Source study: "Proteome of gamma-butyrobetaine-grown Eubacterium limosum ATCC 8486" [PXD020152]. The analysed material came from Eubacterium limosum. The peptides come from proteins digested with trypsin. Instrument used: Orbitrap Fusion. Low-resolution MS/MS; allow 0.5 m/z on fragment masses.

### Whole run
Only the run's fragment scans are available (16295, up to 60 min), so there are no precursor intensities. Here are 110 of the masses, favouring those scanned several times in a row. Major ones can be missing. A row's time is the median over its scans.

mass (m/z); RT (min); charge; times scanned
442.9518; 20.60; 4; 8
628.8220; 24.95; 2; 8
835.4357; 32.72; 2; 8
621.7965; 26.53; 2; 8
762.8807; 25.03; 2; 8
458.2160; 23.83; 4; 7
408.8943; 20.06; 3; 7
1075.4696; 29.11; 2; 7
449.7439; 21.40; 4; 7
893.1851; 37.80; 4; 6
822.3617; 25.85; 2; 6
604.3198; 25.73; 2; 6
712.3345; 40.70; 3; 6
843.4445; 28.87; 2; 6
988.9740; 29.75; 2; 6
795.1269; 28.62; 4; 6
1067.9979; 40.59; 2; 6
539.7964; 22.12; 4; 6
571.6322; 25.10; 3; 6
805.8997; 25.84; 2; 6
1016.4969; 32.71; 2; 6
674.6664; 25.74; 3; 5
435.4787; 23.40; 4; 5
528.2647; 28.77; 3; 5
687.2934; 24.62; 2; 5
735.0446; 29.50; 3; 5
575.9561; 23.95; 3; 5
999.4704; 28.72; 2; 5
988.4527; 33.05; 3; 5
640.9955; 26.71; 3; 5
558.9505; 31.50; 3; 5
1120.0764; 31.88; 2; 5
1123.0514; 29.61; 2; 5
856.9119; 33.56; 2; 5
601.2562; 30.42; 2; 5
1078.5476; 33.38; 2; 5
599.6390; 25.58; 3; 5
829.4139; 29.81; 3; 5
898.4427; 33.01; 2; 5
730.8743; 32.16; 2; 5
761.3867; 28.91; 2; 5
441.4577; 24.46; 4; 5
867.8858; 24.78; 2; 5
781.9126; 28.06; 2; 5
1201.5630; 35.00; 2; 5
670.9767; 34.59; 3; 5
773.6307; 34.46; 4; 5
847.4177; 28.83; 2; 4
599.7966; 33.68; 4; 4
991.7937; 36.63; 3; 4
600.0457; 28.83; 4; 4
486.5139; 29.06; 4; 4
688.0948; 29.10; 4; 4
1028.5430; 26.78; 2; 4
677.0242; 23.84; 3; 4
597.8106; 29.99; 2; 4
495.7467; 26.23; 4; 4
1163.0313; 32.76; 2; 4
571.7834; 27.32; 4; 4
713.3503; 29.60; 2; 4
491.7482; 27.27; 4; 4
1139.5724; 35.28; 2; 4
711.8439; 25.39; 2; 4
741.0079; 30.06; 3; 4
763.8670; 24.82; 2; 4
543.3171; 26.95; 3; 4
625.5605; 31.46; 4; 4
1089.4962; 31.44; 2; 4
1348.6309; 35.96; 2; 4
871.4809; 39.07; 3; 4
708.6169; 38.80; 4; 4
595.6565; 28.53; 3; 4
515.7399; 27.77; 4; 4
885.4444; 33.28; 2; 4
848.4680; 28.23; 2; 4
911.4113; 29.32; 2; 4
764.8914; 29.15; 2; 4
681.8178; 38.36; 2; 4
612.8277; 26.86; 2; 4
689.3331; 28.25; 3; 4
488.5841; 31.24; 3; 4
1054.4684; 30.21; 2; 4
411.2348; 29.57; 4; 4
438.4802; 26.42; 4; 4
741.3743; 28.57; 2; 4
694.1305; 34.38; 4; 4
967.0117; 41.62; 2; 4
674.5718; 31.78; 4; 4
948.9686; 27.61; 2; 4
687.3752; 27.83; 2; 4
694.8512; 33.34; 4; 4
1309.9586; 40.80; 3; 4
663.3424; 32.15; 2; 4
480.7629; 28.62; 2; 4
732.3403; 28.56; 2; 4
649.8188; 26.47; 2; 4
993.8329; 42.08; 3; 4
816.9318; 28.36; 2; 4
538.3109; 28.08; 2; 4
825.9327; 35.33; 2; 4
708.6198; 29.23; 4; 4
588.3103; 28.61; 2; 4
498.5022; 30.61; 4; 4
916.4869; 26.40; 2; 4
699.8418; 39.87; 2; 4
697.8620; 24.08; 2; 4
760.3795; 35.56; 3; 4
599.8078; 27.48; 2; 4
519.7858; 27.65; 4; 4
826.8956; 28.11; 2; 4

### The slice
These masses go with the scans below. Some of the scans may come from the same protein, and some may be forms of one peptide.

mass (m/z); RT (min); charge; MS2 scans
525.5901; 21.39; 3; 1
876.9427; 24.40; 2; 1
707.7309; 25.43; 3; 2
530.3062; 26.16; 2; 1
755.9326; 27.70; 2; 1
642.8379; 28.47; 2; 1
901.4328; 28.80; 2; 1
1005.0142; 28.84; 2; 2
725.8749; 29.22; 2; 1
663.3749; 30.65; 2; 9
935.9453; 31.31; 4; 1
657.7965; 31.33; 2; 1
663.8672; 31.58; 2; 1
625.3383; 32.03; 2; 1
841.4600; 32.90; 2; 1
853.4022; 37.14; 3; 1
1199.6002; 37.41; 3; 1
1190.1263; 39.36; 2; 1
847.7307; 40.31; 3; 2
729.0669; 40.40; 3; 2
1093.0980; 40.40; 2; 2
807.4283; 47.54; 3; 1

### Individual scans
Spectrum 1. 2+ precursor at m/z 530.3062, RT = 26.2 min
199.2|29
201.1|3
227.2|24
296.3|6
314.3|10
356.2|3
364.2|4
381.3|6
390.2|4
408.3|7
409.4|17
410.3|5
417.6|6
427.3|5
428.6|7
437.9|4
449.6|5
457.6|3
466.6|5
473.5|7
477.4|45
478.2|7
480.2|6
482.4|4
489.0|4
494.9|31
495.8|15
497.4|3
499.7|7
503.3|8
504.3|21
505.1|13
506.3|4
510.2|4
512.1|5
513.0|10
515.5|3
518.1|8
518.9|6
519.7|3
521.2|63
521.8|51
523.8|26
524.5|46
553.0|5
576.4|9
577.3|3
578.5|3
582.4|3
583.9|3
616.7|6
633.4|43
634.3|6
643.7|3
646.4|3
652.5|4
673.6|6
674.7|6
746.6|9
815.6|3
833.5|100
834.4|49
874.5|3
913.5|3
Sequence: ILSIGSVQDK (prob. 99%)
Source protein: Chorismate synthase (aroC, A0ABT5UR36)
Fragment annotation: 199.2 [a2], 227.2 [b2], 296.3 [b3-H2O], 314.3 [b3], 390.2 [y3], 409.4 [b4-H2O], 410.3 [b4-H2O isotope], 427.3 [b4], 521.2 [precursor-H2O++], 576.4 [y5], 577.3 [y5 isotope], 633.4 [y6], 634.3 [y6 isotope], 652.5 [b7-H2O], 746.6 [y7], 815.6 [y8-H2O], 833.5 [y8], 834.4 [y8 isotope], 913.5 [b9]

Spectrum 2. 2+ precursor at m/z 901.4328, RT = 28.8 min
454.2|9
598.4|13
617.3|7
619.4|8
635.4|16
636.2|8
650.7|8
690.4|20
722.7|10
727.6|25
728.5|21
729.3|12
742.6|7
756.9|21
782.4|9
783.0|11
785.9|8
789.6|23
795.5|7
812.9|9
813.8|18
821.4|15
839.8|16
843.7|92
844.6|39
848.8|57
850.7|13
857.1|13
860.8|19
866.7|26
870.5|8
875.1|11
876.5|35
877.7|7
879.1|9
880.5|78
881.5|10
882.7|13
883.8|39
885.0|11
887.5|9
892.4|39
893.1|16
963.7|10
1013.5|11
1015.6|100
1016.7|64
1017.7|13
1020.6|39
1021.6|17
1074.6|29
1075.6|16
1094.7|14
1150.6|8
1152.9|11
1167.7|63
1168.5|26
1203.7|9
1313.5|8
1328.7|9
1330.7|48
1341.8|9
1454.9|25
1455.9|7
Sequence: AGETLYFGSSVTDNVNK (prob. 99%)
Source protein: Collagen adhesin (B2M23_06050, A0AAC9W2M0)
Fragment annotation: 454.2 [b5-H2O], 617.3 [b6-H2O], 635.4 [b6], 636.2 [b6 isotope], 690.4 [y6], 722.7 [y13++], 782.4 [b7], 789.6 [y7], 821.4 [b8-H2O], 876.5 [y8], 892.4 [precursor-H2O++], 963.7 [y9], 1013.5 [b10], 1020.6 [y10], 1021.6 [y10 isotope], 1150.6 [y11-NH3], 1167.7 [y11], 1168.5 [y11 isotope], 1328.7 [b13], 1330.7 [y12]

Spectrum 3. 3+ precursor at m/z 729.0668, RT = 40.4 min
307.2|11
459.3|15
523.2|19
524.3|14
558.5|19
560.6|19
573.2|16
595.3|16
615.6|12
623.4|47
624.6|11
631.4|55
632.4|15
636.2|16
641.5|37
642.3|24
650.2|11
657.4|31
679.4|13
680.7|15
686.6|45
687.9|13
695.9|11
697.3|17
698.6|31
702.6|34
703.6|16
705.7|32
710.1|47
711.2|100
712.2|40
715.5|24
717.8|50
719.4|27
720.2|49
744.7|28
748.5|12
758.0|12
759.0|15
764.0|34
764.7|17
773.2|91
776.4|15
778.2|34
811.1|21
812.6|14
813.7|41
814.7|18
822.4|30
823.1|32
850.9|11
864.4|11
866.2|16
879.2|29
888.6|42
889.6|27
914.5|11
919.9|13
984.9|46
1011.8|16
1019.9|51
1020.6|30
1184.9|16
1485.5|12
Sequence: EEGLLVGISSGAALWAATQLAK (prob. 99%)
Source protein: Cysteine synthase (B2M23_08270, A0AAC9QTX2)
Fragment annotation: 459.3 [y4], 560.6 [y5], 631.4 [y6], 632.4 [y6 isotope], 641.5 [b6], 698.6 [b7], 702.6 [y7], 703.6 [y7 isotope], 744.7 [y15++], 773.2 [y16++], 778.2 [b16++], 813.7 [b17++], 864.4 [b18++], 879.2 [y18++], 888.6 [y8], 889.6 [y8 isotope], 984.9 [b20++], 1019.9 [b21++ or y21-H2O++], 1184.9 [b13]

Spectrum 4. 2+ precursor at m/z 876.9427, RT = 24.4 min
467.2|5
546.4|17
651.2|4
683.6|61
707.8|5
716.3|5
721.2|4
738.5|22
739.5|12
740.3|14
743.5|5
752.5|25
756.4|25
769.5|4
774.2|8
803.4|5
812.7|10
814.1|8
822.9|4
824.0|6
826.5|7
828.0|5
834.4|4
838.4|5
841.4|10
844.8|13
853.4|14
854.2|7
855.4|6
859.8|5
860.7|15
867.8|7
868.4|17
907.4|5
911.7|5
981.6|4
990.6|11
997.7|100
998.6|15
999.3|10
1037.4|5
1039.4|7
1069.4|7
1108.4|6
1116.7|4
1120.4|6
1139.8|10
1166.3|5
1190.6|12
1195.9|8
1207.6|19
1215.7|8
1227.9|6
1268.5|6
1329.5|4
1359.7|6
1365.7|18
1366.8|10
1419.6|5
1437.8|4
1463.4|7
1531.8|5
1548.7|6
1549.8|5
Sequence: TNTAPEAAPPSGLPGTSGK (prob. 99%)
Source protein: Sigma-54-dependent Fis family transcriptional regulator (B2M23_03450, A0AAC9QRP8)
Fragment annotation: 467.2 [b5-H2O], 546.4 [y6], 683.6 [y15++], 716.3 [y8], 738.5 [b8-H2O], 756.4 [b8], 769.5 [y17++], 803.4 [y9], 826.5 [y18++], 853.4 [b9], 997.7 [y11], 998.6 [y11 isotope], 1037.4 [b11], 1139.8 [y13], 1190.6 [b13-NH3], 1207.6 [b13], 1365.7 [y15], 1366.8 [y15 isotope], 1531.8 [b17-H2O]

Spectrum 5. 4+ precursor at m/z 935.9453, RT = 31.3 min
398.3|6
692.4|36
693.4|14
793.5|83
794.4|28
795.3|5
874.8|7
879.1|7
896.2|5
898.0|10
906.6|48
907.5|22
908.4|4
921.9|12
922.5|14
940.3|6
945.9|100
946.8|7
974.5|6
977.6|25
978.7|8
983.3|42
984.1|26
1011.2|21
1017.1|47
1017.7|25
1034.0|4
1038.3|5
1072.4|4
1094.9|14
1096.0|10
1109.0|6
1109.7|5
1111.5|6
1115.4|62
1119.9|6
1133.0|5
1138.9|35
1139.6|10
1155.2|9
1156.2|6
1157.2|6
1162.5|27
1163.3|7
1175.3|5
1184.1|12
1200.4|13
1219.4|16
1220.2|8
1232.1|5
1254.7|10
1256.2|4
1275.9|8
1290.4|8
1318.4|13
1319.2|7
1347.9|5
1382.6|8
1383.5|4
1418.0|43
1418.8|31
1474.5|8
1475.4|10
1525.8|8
Sequence: unassigned

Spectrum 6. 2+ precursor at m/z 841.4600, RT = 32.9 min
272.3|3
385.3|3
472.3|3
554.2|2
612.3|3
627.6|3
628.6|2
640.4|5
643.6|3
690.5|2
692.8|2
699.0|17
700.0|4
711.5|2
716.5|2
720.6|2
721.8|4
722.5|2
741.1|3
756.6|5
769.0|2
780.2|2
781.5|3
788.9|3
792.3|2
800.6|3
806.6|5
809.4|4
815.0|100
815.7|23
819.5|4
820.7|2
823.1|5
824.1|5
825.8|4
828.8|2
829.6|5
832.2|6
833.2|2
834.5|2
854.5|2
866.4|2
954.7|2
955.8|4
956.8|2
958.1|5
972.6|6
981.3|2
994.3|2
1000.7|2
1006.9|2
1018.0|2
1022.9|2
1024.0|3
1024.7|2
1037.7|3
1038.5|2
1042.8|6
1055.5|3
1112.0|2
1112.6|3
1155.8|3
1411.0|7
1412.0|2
Sequence: IGDPGSLSTNLELIPR (prob. 99%)
Source protein: Collagen adhesin (B2M23_06050, A0AAC9W2M0)
Fragment annotation: 272.3 [y2], 627.6 [y5], 640.4 [b7], 699.0 [y13++], 756.6 [y14++], 800.6 [a9], 955.8 [y8], 956.8 [y8 isotope], 1024.7 [y9-H2O], 1037.7 [b11-H2O], 1042.8 [y9], 1155.8 [y10], 1411.0 [b14], 1412.0 [b14 isotope]

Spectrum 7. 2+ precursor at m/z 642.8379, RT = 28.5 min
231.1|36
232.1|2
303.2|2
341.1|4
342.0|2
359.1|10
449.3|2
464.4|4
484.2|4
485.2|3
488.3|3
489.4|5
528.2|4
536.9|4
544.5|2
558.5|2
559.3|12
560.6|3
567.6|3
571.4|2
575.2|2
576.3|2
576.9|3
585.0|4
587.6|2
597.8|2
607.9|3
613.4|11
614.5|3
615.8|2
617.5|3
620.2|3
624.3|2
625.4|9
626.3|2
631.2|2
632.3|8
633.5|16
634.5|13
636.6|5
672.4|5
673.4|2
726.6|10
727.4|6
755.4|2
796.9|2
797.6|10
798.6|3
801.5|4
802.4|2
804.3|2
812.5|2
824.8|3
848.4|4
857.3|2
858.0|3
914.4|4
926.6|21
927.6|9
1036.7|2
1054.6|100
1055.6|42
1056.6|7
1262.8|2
Sequence: KLELELAEQPD (prob. 99%)
Source protein: PhoH-like protein (PTZ04_12730, A0ABT5UQA4)
Fragment annotation: 231.1 [y2], 341.1 [y3-H2O], 359.1 [y3], 484.2 [b4], 488.3 [y4], 559.3 [y5], 613.4 [b5], 614.5 [b5 isotope], 633.5 [precursor-H2O++], 672.4 [y6], 673.4 [y6 isotope], 726.6 [b6], 727.4 [b6 isotope], 797.6 [b7], 798.6 [b7 isotope], 801.5 [y7], 802.4 [y7 isotope], 914.4 [y8], 926.6 [b8], 927.6 [b8 isotope], 1054.6 [b9], 1055.6 [b9 isotope]

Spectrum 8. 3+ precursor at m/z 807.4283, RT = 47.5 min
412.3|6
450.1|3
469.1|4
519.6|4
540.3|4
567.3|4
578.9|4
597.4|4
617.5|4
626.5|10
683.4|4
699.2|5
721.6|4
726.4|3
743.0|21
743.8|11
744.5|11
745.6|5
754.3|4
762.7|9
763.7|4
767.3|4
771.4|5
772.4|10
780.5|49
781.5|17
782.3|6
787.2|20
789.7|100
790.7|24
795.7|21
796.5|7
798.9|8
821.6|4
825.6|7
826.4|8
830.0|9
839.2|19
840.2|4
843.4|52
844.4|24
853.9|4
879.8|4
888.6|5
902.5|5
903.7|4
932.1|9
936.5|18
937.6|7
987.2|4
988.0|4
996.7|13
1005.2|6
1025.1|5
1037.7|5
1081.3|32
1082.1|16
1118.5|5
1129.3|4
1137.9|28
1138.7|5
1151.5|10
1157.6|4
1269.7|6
Sequence: IQGIGAGFVPDTLNTGVYDEIIK (prob. 99%)
Source protein: Cysteine synthase (B2M23_08270, A0AAC9QTX2)
Fragment annotation: 412.3 [b4], 540.3 [b6], 578.9 [b12++], 597.4 [b7], 617.5 [y5], 626.5 [b13-H2O++], 726.4 [b8-H2O], 743.0 [b15++], 744.5 [b8], 745.6 [b8 isotope], 771.4 [b16++], 780.5 [y6], 781.5 [y6 isotope], 789.7 [y14++], 826.4 [b9-NH3], 830.0 [y15-H2O++], 839.2 [y15++], 843.4 [b9], 844.4 [b9 isotope], 902.5 [b18++], 932.1 [y17-H2O++], 936.5 [y8], 937.6 [y8 isotope], 1005.2 [y19++], 1081.3 [b21++], 1137.9 [b22++], 1151.5 [y10], 1269.7 [b13]

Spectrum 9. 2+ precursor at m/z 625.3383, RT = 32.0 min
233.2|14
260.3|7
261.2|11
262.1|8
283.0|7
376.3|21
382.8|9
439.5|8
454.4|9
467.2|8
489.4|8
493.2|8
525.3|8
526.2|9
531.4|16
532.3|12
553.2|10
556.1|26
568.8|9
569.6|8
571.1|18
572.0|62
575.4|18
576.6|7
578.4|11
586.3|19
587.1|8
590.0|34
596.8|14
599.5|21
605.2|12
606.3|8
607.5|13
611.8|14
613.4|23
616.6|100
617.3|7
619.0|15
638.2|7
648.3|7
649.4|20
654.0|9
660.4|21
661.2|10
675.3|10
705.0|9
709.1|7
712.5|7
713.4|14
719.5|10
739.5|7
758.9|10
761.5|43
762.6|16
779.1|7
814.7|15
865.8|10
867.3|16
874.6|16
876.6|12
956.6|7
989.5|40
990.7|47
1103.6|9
Sequence: LFDLTEGDVIK (prob. 99%)
Source protein: DnaD domain protein (PTZ04_19580, A0ABT5UVS1)
Fragment annotation: 233.2 [a2], 260.3 [y2], 261.2 [b2], 376.3 [b3], 489.4 [b4], 531.4 [y5], 616.6 [precursor-H2O++], 660.4 [y6], 661.2 [y6 isotope], 719.5 [b6], 761.5 [y7], 762.6 [y7 isotope], 874.6 [y8], 989.5 [y9], 990.7 [b9], 1103.6 [b10]

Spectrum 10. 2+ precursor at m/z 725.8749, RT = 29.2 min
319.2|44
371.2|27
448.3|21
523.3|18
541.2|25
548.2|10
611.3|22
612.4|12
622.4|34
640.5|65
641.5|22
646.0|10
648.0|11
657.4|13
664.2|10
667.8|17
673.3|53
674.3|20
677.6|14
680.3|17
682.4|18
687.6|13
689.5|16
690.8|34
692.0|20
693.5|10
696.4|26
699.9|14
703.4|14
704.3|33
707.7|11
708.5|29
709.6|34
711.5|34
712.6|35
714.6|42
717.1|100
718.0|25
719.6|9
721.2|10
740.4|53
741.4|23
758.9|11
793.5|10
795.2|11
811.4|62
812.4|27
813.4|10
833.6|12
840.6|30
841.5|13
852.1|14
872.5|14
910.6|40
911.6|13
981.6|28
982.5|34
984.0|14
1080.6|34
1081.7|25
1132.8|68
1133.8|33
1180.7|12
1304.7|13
Sequence: SALVVAVAEYEN(deam)GK (prob. 90%)
Source protein: DUF3887 domain-containing protein (ELLFYP34_03608, A0A6N3FXK0)
Fragment annotation: 319.2 [y3], 371.2 [b4], 448.3 [y4], 611.3 [y5], 640.5 [b7], 641.5 [b7 isotope], 682.4 [y13++], 693.5 [b8-H2O], 711.5 [b8], 717.1 [precursor-H2O++], 740.4 [y6], 741.4 [y6 isotope], 811.4 [y7], 812.4 [y7 isotope], 840.6 [b9], 841.5 [b9 isotope], 910.6 [y8], 911.6 [y8 isotope], 981.6 [y9], 1080.6 [y10], 1081.7 [y10 isotope], 1132.8 [b11], 1133.8 [b11 isotope], 1304.7 [b13]

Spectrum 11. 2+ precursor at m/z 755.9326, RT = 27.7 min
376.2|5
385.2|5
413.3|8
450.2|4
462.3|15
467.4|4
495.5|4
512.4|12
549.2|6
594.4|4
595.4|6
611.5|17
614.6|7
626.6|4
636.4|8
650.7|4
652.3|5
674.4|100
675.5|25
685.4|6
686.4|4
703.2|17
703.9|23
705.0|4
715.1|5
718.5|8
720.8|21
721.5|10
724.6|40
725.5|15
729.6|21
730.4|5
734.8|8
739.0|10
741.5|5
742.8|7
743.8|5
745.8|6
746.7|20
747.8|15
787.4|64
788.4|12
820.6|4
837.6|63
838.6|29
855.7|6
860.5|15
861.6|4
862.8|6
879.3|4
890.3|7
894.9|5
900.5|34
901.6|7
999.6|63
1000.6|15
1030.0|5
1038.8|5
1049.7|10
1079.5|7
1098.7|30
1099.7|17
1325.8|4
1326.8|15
Sequence: GKNIVVLLPDTGER (prob. 99%)
Source protein: Cysteine synthase (B2M23_08270, A0AAC9QTX2)
Fragment annotation: 413.3 [b4], 462.3 [y4], 512.4 [b5], 594.4 [b6-NH3], 611.5 [b6], 674.4 [y6], 675.5 [y6 isotope], 724.6 [b7], 725.5 [b7 isotope], 746.7 [precursor-H2O++], 787.4 [y7], 788.4 [y7 isotope], 820.6 [b8-NH3], 837.6 [b8], 838.6 [b8 isotope], 900.5 [y8], 901.6 [y8 isotope], 999.6 [y9], 1000.6 [y9 isotope], 1049.7 [b10], 1098.7 [y10], 1099.7 [y10 isotope], 1325.8 [y12]

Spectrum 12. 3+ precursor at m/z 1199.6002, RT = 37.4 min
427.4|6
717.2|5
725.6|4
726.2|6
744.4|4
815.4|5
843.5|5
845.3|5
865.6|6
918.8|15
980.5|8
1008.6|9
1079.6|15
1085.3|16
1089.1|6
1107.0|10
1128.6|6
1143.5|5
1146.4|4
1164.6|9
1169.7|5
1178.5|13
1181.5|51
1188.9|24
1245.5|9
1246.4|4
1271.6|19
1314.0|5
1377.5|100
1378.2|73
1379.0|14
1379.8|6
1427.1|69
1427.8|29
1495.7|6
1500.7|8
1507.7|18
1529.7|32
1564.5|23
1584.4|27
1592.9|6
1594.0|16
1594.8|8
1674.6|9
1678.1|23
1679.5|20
Compared with scan 8, this peptide measures about 1176.52 Da heavier. Shared peaks include that scan's b8 and b9. Moved by the same mass, divided by the ion's charge: that scan's y14++ to 1377.5 (y25++ here), y15++ to 1427.1 (y26++ here).
Sequence: IQGIGAGFVPDTLN(deam)TGVYDEIIKVDNEDAFATGR (prob. 70%); IQGIGAGFVPDTLNTGVYDEIIKVDN(deam)EDAFATGR (prob. 10%); something else (prob. 20%)
Source protein: Cysteine synthase (B2M23_08270, A0AAC9QTX2), if the peptide is right
Fragment annotation (top candidate): 744.4 [b8], 815.4 [a9], 843.5 [b9], 918.8 [y25+++], 980.5 [y9], 1107.0 [y20++], 1128.6 [a12], 1164.6 [y21++], 1271.6 [y23++], 1377.5 [y25++], 1427.1 [y26++], 1500.7 [y27++], 1529.7 [y28++], 1564.5 [y29++], 1584.4 [y30-H2O++], 1674.6 [b32-H2O++], 1678.1 [y15 or y32++]

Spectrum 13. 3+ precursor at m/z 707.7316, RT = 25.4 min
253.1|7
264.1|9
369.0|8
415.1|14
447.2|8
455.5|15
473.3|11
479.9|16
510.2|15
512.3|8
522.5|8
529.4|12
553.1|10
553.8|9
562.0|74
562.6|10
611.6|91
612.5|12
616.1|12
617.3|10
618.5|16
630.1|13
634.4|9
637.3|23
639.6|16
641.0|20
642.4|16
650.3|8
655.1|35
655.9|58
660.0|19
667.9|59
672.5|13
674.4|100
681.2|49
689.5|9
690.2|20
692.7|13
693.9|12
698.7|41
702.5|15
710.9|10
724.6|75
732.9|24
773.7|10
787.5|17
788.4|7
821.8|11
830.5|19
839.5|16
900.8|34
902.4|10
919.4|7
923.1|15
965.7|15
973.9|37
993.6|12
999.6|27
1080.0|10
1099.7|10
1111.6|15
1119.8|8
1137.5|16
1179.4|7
Compared with scan 11, the neutral mass is about 610.32 Da heavier. Recurring here: that scan's y6, y7 and y9.
Sequence: RPDNKGKNIVVLLPDTGER (prob. 99%)
Source protein: Cysteine synthase (B2M23_08270, A0AAC9QTX2)
Fragment annotation: 512.3 [b9++], 553.1 [b10-H2O++], 562.0 [b10++], 611.6 [b11++], 655.9 [y18+++], 667.9 [b12++], 674.4 [y6], 724.6 [b13++], 787.5 [y7], 788.4 [y7 isotope], 830.5 [b15++], 900.8 [y8 or b17-H2O++], 973.9 [b18++], 999.6 [y9]

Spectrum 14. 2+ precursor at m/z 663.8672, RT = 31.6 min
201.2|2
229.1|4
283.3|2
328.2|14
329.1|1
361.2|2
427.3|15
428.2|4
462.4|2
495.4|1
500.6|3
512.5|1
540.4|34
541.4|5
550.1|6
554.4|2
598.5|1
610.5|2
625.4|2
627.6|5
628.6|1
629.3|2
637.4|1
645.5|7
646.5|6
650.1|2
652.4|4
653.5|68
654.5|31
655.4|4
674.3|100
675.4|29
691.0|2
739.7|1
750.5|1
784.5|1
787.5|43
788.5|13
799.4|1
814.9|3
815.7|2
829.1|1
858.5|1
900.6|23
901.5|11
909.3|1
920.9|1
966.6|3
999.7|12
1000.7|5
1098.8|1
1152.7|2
Against scan 11, this peptide measures about 184.13 Da lighter. Recurring here: that scan's y4, y6, y7, y8 and y9. Moved by the same mass: scan 11's b4 to 229.1 (b2 here), b5 to 328.2 (b3 here), b6 to 427.3 (b4 here), b7 to 540.4 (b5 here), b8 to 653.5 (b6 here).
Sequence: N(deam)IVVLLPDTGER (prob. 99%)
Source protein: Cysteine synthase (B2M23_08270, A0AAC9QTX2)
Fragment annotation: 229.1 [b2], 328.2 [b3], 361.2 [y3], 427.3 [b4], 428.2 [b4 isotope], 462.4 [y4], 500.6 [y9++], 540.4 [b5], 541.4 [b5 isotope], 550.1 [y10++], 653.5 [b6], 654.5 [b6 isotope], 674.3 [y6], 675.4 [y6 isotope], 750.5 [b7], 787.5 [y7], 788.5 [y7 isotope], 900.6 [y8], 901.5 [y8 isotope], 966.6 [b9], 999.7 [y9], 1000.7 [y9 isotope]

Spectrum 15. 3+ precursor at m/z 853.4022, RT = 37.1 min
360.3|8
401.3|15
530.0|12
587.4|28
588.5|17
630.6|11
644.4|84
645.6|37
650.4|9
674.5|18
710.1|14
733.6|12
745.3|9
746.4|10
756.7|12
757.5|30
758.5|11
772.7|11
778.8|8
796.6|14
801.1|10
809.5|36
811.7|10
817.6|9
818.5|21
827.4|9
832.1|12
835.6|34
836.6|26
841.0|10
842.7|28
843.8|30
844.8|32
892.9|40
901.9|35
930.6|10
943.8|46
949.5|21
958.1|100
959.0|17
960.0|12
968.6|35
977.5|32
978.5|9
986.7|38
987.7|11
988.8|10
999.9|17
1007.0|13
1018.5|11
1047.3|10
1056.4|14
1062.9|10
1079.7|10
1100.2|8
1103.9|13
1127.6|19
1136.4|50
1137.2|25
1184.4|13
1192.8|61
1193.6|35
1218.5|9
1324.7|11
Sequence: KDDMYMLASESC(cam)AIDAIGGELIR (prob. 99%)
Source protein: Amidophosphoribosyltransferase (purF, A0AAC9QVQ7)
Fragment annotation: 401.3 [y3], 587.4 [y5], 644.4 [y6], 645.6 [y6 isotope], 757.5 [y7], 758.5 [y7 isotope], 943.8 [y9], 958.1 [b17++], 968.6 [b8], 977.5 [b18-H2O++], 986.7 [b18++], 1079.7 [b20++], 1136.4 [b21++], 1192.8 [b22++]

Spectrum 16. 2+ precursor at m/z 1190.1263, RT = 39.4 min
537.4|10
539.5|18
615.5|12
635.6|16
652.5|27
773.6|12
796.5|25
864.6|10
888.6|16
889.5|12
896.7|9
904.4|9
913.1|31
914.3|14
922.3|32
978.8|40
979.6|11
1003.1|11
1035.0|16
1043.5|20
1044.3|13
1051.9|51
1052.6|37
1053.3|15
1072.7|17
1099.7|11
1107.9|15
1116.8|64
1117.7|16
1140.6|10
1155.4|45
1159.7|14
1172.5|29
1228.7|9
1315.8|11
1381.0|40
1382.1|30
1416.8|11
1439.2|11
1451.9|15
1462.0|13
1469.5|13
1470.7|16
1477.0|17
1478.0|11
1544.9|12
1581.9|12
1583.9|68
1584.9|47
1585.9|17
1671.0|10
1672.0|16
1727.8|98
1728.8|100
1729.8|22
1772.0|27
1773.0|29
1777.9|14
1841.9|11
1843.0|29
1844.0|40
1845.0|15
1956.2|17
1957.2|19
Sequence: NIVVLLPDTGERYLSTALFEE (prob. 99%)
Source protein: Cysteine synthase (B2M23_08270, A0AAC9QTX2)
Fragment annotation: 537.4 [y4], 539.5 [b5], 635.6 [b6-NH3], 652.5 [b6], 796.5 [y7], 864.6 [b8], 922.3 [b17++], 978.8 [b18++], 1072.7 [y9], 1116.8 [b20++], 1228.7 [y10], 1470.7 [b13], 1583.9 [b14], 1584.9 [b14 isotope], 1671.0 [b15], 1727.8 [y15], 1728.8 [y15 isotope], 1772.0 [b16], 1773.0 [b16 isotope], 1843.0 [b17], 1844.0 [b17 isotope], 1956.2 [b18], 1957.2 [b18 isotope]

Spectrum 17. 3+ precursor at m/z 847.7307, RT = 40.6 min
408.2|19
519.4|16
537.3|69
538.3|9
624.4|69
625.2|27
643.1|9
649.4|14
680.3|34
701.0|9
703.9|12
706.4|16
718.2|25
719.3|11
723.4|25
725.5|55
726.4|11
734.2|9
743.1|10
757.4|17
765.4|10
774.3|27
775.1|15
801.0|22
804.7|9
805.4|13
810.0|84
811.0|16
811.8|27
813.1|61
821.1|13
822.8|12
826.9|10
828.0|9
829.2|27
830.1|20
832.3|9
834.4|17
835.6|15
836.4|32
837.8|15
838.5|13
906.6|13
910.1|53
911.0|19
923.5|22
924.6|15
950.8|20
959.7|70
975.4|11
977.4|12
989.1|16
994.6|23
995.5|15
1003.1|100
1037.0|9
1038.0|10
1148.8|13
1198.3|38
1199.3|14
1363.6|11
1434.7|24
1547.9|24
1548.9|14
Sequence: VIDEWNSQEFDAIAAEVSENFK (prob. 90%)
Source protein: DUF3887 domain-containing protein (ELLFYP34_03608, A0A6N3FXK0)
Fragment annotation: 408.2 [y3], 537.3 [y4], 538.3 [y4 isotope], 624.4 [y5], 625.2 [y5 isotope], 706.4 [y6-NH3], 718.2 [b12++], 723.4 [y6], 757.4 [b6], 774.3 [b13++], 801.0 [b14-H2O++], 810.0 [b14++], 834.4 [y7-H2O], 836.4 [b15-H2O++], 910.1 [b16++], 923.5 [y8], 924.6 [y8 isotope], 959.7 [b17++], 994.6 [y9], 995.5 [y9 isotope], 1003.1 [b18++], 1198.3 [b21++], 1363.6 [b11], 1434.7 [b12], 1547.9 [b13], 1548.9 [b13 isotope]

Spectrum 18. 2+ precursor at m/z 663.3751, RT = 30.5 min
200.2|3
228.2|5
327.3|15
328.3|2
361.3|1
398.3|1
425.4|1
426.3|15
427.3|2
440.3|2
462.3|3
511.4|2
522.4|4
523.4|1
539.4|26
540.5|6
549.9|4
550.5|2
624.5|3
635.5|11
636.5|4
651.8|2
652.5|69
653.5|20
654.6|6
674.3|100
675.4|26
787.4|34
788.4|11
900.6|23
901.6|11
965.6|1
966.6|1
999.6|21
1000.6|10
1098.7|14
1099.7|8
Against scan 14, the neutral mass is about 0.98 Da lighter. The peaks in common include scan 14's y3, y4, y6, y7, y8, y9 and y10++.
Sequence: NIVVLLPDTGER (prob. 99%)
Source protein: Cysteine synthase (B2M23_08270, A0AAC9QTX2)
Fragment annotation: 200.2 [a2], 228.2 [b2], 327.3 [b3], 361.3 [y3], 426.3 [b4], 427.3 [b4 isotope], 462.3 [y4], 511.4 [a5], 522.4 [b5-NH3], 523.4 [b5-NH3 isotope], 539.4 [b5], 540.5 [b5 isotope], 549.9 [y10++], 624.5 [a6], 635.5 [b6-NH3], 636.5 [b6-NH3 isotope], 652.5 [b6], 653.5 [b6 isotope], 674.3 [y6], 675.4 [y6 isotope], 787.4 [y7], 788.4 [y7 isotope], 900.6 [y8], 901.6 [y8 isotope], 965.6 [b9], 999.6 [y9], 1000.6 [y9 isotope], 1098.7 [y10], 1099.7 [y10 isotope]

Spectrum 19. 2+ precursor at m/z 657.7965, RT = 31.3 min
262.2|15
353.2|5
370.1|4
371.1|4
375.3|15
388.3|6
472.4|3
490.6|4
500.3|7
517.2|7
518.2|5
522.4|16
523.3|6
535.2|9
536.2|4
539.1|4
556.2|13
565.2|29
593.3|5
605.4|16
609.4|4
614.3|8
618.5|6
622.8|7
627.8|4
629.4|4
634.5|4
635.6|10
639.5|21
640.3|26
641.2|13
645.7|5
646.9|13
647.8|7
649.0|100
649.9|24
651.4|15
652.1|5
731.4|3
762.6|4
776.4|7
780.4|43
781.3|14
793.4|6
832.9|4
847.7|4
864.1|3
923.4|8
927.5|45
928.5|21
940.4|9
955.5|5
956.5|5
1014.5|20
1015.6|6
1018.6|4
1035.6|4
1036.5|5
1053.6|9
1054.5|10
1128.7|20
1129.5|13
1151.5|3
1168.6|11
Sequence: ADNSFEEFLDK (prob. 99%)
Source protein: ABC transporter permease (PTZ04_20055, A0ABT5UUE8)
Fragment annotation: 262.2 [y2], 370.1 [b4-H2O], 375.3 [y3], 388.3 [b4], 517.2 [b5-H2O], 522.4 [y4], 523.3 [y4 isotope], 535.2 [b5], 536.2 [b5 isotope], 649.0 [precursor-H2O++], 651.4 [y5], 776.4 [b7-NH3], 780.4 [y6], 781.3 [y6 isotope], 793.4 [b7], 923.4 [b8-NH3], 927.5 [y7], 928.5 [y7 isotope], 940.4 [b8], 1014.5 [y8], 1015.6 [y8 isotope], 1035.6 [b9-H2O], 1036.5 [b9-NH3], 1053.6 [b9], 1128.7 [y9], 1129.5 [y9 isotope], 1151.5 [b10-NH3], 1168.6 [b10]

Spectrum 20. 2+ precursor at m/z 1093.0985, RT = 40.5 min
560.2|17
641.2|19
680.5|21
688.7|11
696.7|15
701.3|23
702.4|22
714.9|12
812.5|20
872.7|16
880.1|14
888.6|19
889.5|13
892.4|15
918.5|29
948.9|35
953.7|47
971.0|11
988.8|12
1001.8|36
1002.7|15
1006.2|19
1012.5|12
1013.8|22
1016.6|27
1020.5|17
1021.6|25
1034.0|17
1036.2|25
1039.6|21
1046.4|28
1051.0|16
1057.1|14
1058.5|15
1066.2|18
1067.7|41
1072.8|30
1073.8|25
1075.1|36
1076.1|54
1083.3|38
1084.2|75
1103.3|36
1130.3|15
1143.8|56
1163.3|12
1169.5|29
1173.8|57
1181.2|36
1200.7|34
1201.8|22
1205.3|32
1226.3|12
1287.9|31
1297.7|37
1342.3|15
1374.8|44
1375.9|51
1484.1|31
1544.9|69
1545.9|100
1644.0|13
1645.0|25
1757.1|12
Same neutral mass as scan 3, at another charge and at about the same time. The peaks in common include that scan's b6, y5 and y8.
Sequence: EEGLLVGISSGAALWAATQLAK (prob. 99%)
Source protein: Cysteine synthase (B2M23_08270, A0AAC9QTX2)
Fragment annotation: 560.2 [y5], 641.2 [b6], 680.5 [b7-H2O], 888.6 [y8], 889.5 [y8 isotope], 1001.8 [y9], 1002.7 [y9 isotope], 1072.8 [y10], 1073.8 [y10 isotope], 1084.2 [precursor-H2O++], 1143.8 [y11], 1200.7 [y12], 1201.8 [y12 isotope], 1287.9 [y13], 1297.7 [b14], 1374.8 [y14], 1484.1 [b15], 1544.9 [y16], 1644.0 [y17], 1757.1 [y18]

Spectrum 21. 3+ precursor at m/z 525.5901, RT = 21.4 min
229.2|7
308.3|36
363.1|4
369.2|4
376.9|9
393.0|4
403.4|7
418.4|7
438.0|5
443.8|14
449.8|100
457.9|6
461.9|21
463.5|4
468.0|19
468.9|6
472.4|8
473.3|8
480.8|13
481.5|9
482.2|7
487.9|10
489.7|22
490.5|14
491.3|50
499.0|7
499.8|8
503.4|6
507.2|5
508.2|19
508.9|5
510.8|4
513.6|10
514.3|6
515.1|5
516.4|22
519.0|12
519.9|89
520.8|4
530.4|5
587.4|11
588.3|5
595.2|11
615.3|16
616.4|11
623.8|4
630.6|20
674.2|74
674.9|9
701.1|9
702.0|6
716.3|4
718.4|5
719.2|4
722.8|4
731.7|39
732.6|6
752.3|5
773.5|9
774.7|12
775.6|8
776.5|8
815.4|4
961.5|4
Sequence: LDSAEHVAHPDIDR (prob. 99%)
Source protein: 4-diphosphocytidyl-2-C-methyl-D-erythritol kinase (ispE, A0AAC9QSZ5)
Fragment annotation: 229.2 [b2], 308.3 [y8+++ or y5++], 369.2 [b4-H2O], 376.9 [b7++ or y6++], 449.8 [y12+++], 461.9 [y8++], 480.8 [b9++], 519.9 [precursor-H2O+++], 530.4 [y9++], 595.2 [y10++], 615.3 [y5], 630.6 [y11++], 674.2 [y12++], 701.1 [b13++], 731.7 [y13++]

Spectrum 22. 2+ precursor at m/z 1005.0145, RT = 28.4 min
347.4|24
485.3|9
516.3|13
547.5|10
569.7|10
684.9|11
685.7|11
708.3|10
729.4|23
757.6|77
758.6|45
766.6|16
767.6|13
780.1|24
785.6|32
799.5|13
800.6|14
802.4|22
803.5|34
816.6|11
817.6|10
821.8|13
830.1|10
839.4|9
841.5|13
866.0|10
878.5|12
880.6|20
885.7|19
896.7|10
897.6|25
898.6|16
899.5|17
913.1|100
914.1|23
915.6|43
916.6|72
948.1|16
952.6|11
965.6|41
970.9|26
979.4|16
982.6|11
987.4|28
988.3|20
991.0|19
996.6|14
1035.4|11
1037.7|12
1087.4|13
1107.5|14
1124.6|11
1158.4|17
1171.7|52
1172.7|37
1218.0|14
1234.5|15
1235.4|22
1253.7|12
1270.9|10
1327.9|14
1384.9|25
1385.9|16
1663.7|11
Sequence: YSTSGEGGVTNAQPLTVSLK (prob. 90%)
Source protein: Amidophosphoribosyltransferase (purF, A0AAC9QVQ7)
Fragment annotation: 347.4 [y3], 547.5 [y5], 757.6 [y7], 758.6 [y7 isotope], 885.7 [y8], 1107.5 [b12-NH3], 1124.6 [b12], 1171.7 [y11], 1172.7 [y11 isotope], 1234.5 [b13-H2O], 1270.9 [y12], 1327.9 [y13], 1384.9 [y14], 1385.9 [y14 isotope]

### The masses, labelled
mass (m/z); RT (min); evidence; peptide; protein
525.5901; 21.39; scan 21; LDSAEHVAHPDIDR; ispE
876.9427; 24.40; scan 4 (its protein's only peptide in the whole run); TNTAPEAAPPSGLPGTSGK; Sigma-54-dependent Fis family transcriptional regulator (A0AAC9QRP8) (rests on one peptide)
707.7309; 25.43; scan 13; RPDNKGKNIVVLLPDTGER; Cysteine synthase (A0AAC9QTX2)
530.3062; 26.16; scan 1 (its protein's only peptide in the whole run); ILSIGSVQDK; aroC (rests on one peptide)
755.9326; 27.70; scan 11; GKNIVVLLPDTGER; Cysteine synthase (A0AAC9QTX2)
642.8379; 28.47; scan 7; KLELELAEQPD; PhoH-like protein (A0ABT5UQA4)
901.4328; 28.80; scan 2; AGETLYFGSSVTDNVNK; Collagen adhesin (A0AAC9W2M0)
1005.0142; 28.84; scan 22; YSTSGEGGVTNAQPLTVSLK; purF
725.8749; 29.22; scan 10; SALVVAVAEYEN(deam)GK; DUF3887 domain-containing protein (A0A6N3FXK0)
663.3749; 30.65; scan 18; NIVVLLPDTGER; Cysteine synthase (A0AAC9QTX2)
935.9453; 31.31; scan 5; unassigned; -
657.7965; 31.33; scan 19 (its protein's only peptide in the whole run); ADNSFEEFLDK; ABC transporter permease (A0ABT5UUE8) (rests on one peptide)
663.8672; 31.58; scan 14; N(deam)IVVLLPDTGER; Cysteine synthase (A0AAC9QTX2)
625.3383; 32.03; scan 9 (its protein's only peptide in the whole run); LFDLTEGDVIK; DnaD domain protein (A0ABT5UVS1) (rests on one peptide)
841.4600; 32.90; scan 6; IGDPGSLSTNLELIPR; Collagen adhesin (A0AAC9W2M0)
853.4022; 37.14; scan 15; KDDMYMLASESC(cam)AIDAIGGELIR; purF
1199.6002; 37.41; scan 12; IQGIGAGFVPDTLN(deam)TGVYDEIIKVDNEDAFATGR (uncertain); Cysteine synthase (A0AAC9QTX2), if the peptide is right
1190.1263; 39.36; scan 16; NIVVLLPDTGERYLSTALFEE; Cysteine synthase (A0AAC9QTX2)
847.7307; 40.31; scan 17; VIDEWNSQEFDAIAAEVSENFK; DUF3887 domain-containing protein (A0A6N3FXK0)
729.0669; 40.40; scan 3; EEGLLVGISSGAALWAATQLAK; Cysteine synthase (A0AAC9QTX2)
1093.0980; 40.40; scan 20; EEGLLVGISSGAALWAATQLAK; Cysteine synthase (A0AAC9QTX2)
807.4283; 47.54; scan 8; IQGIGAGFVPDTLNTGVYDEIIK; Cysteine synthase (A0AAC9QTX2)

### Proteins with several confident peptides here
- Scans 2 and 6: 2 peptides of Collagen adhesin (B2M23_06050, A0AAC9W2M0). These scans cover residues 70-86 and 524-539 of its 1594 residues.
- Scans 3, 8, 11, 13, 14, 16, 18 and 20: 6 peptides of Cysteine synthase (B2M23_08270, A0AAC9QTX2). These scans cover residues 223-245 and 261-310 of its 310 residues. Scan 12 may belong here too.
- Scans 10 and 17: 2 peptides of DUF3887 domain-containing protein (ELLFYP34_03608, A0A6N3FXK0). These scans cover residues 49-70 and 106-119 of its 138 residues.
- Scans 15 and 22: 2 peptides of Amidophosphoribosyltransferase (purF, A0AAC9QVQ7). These scans cover residues 85-104 and 196-218 of its 462 residues.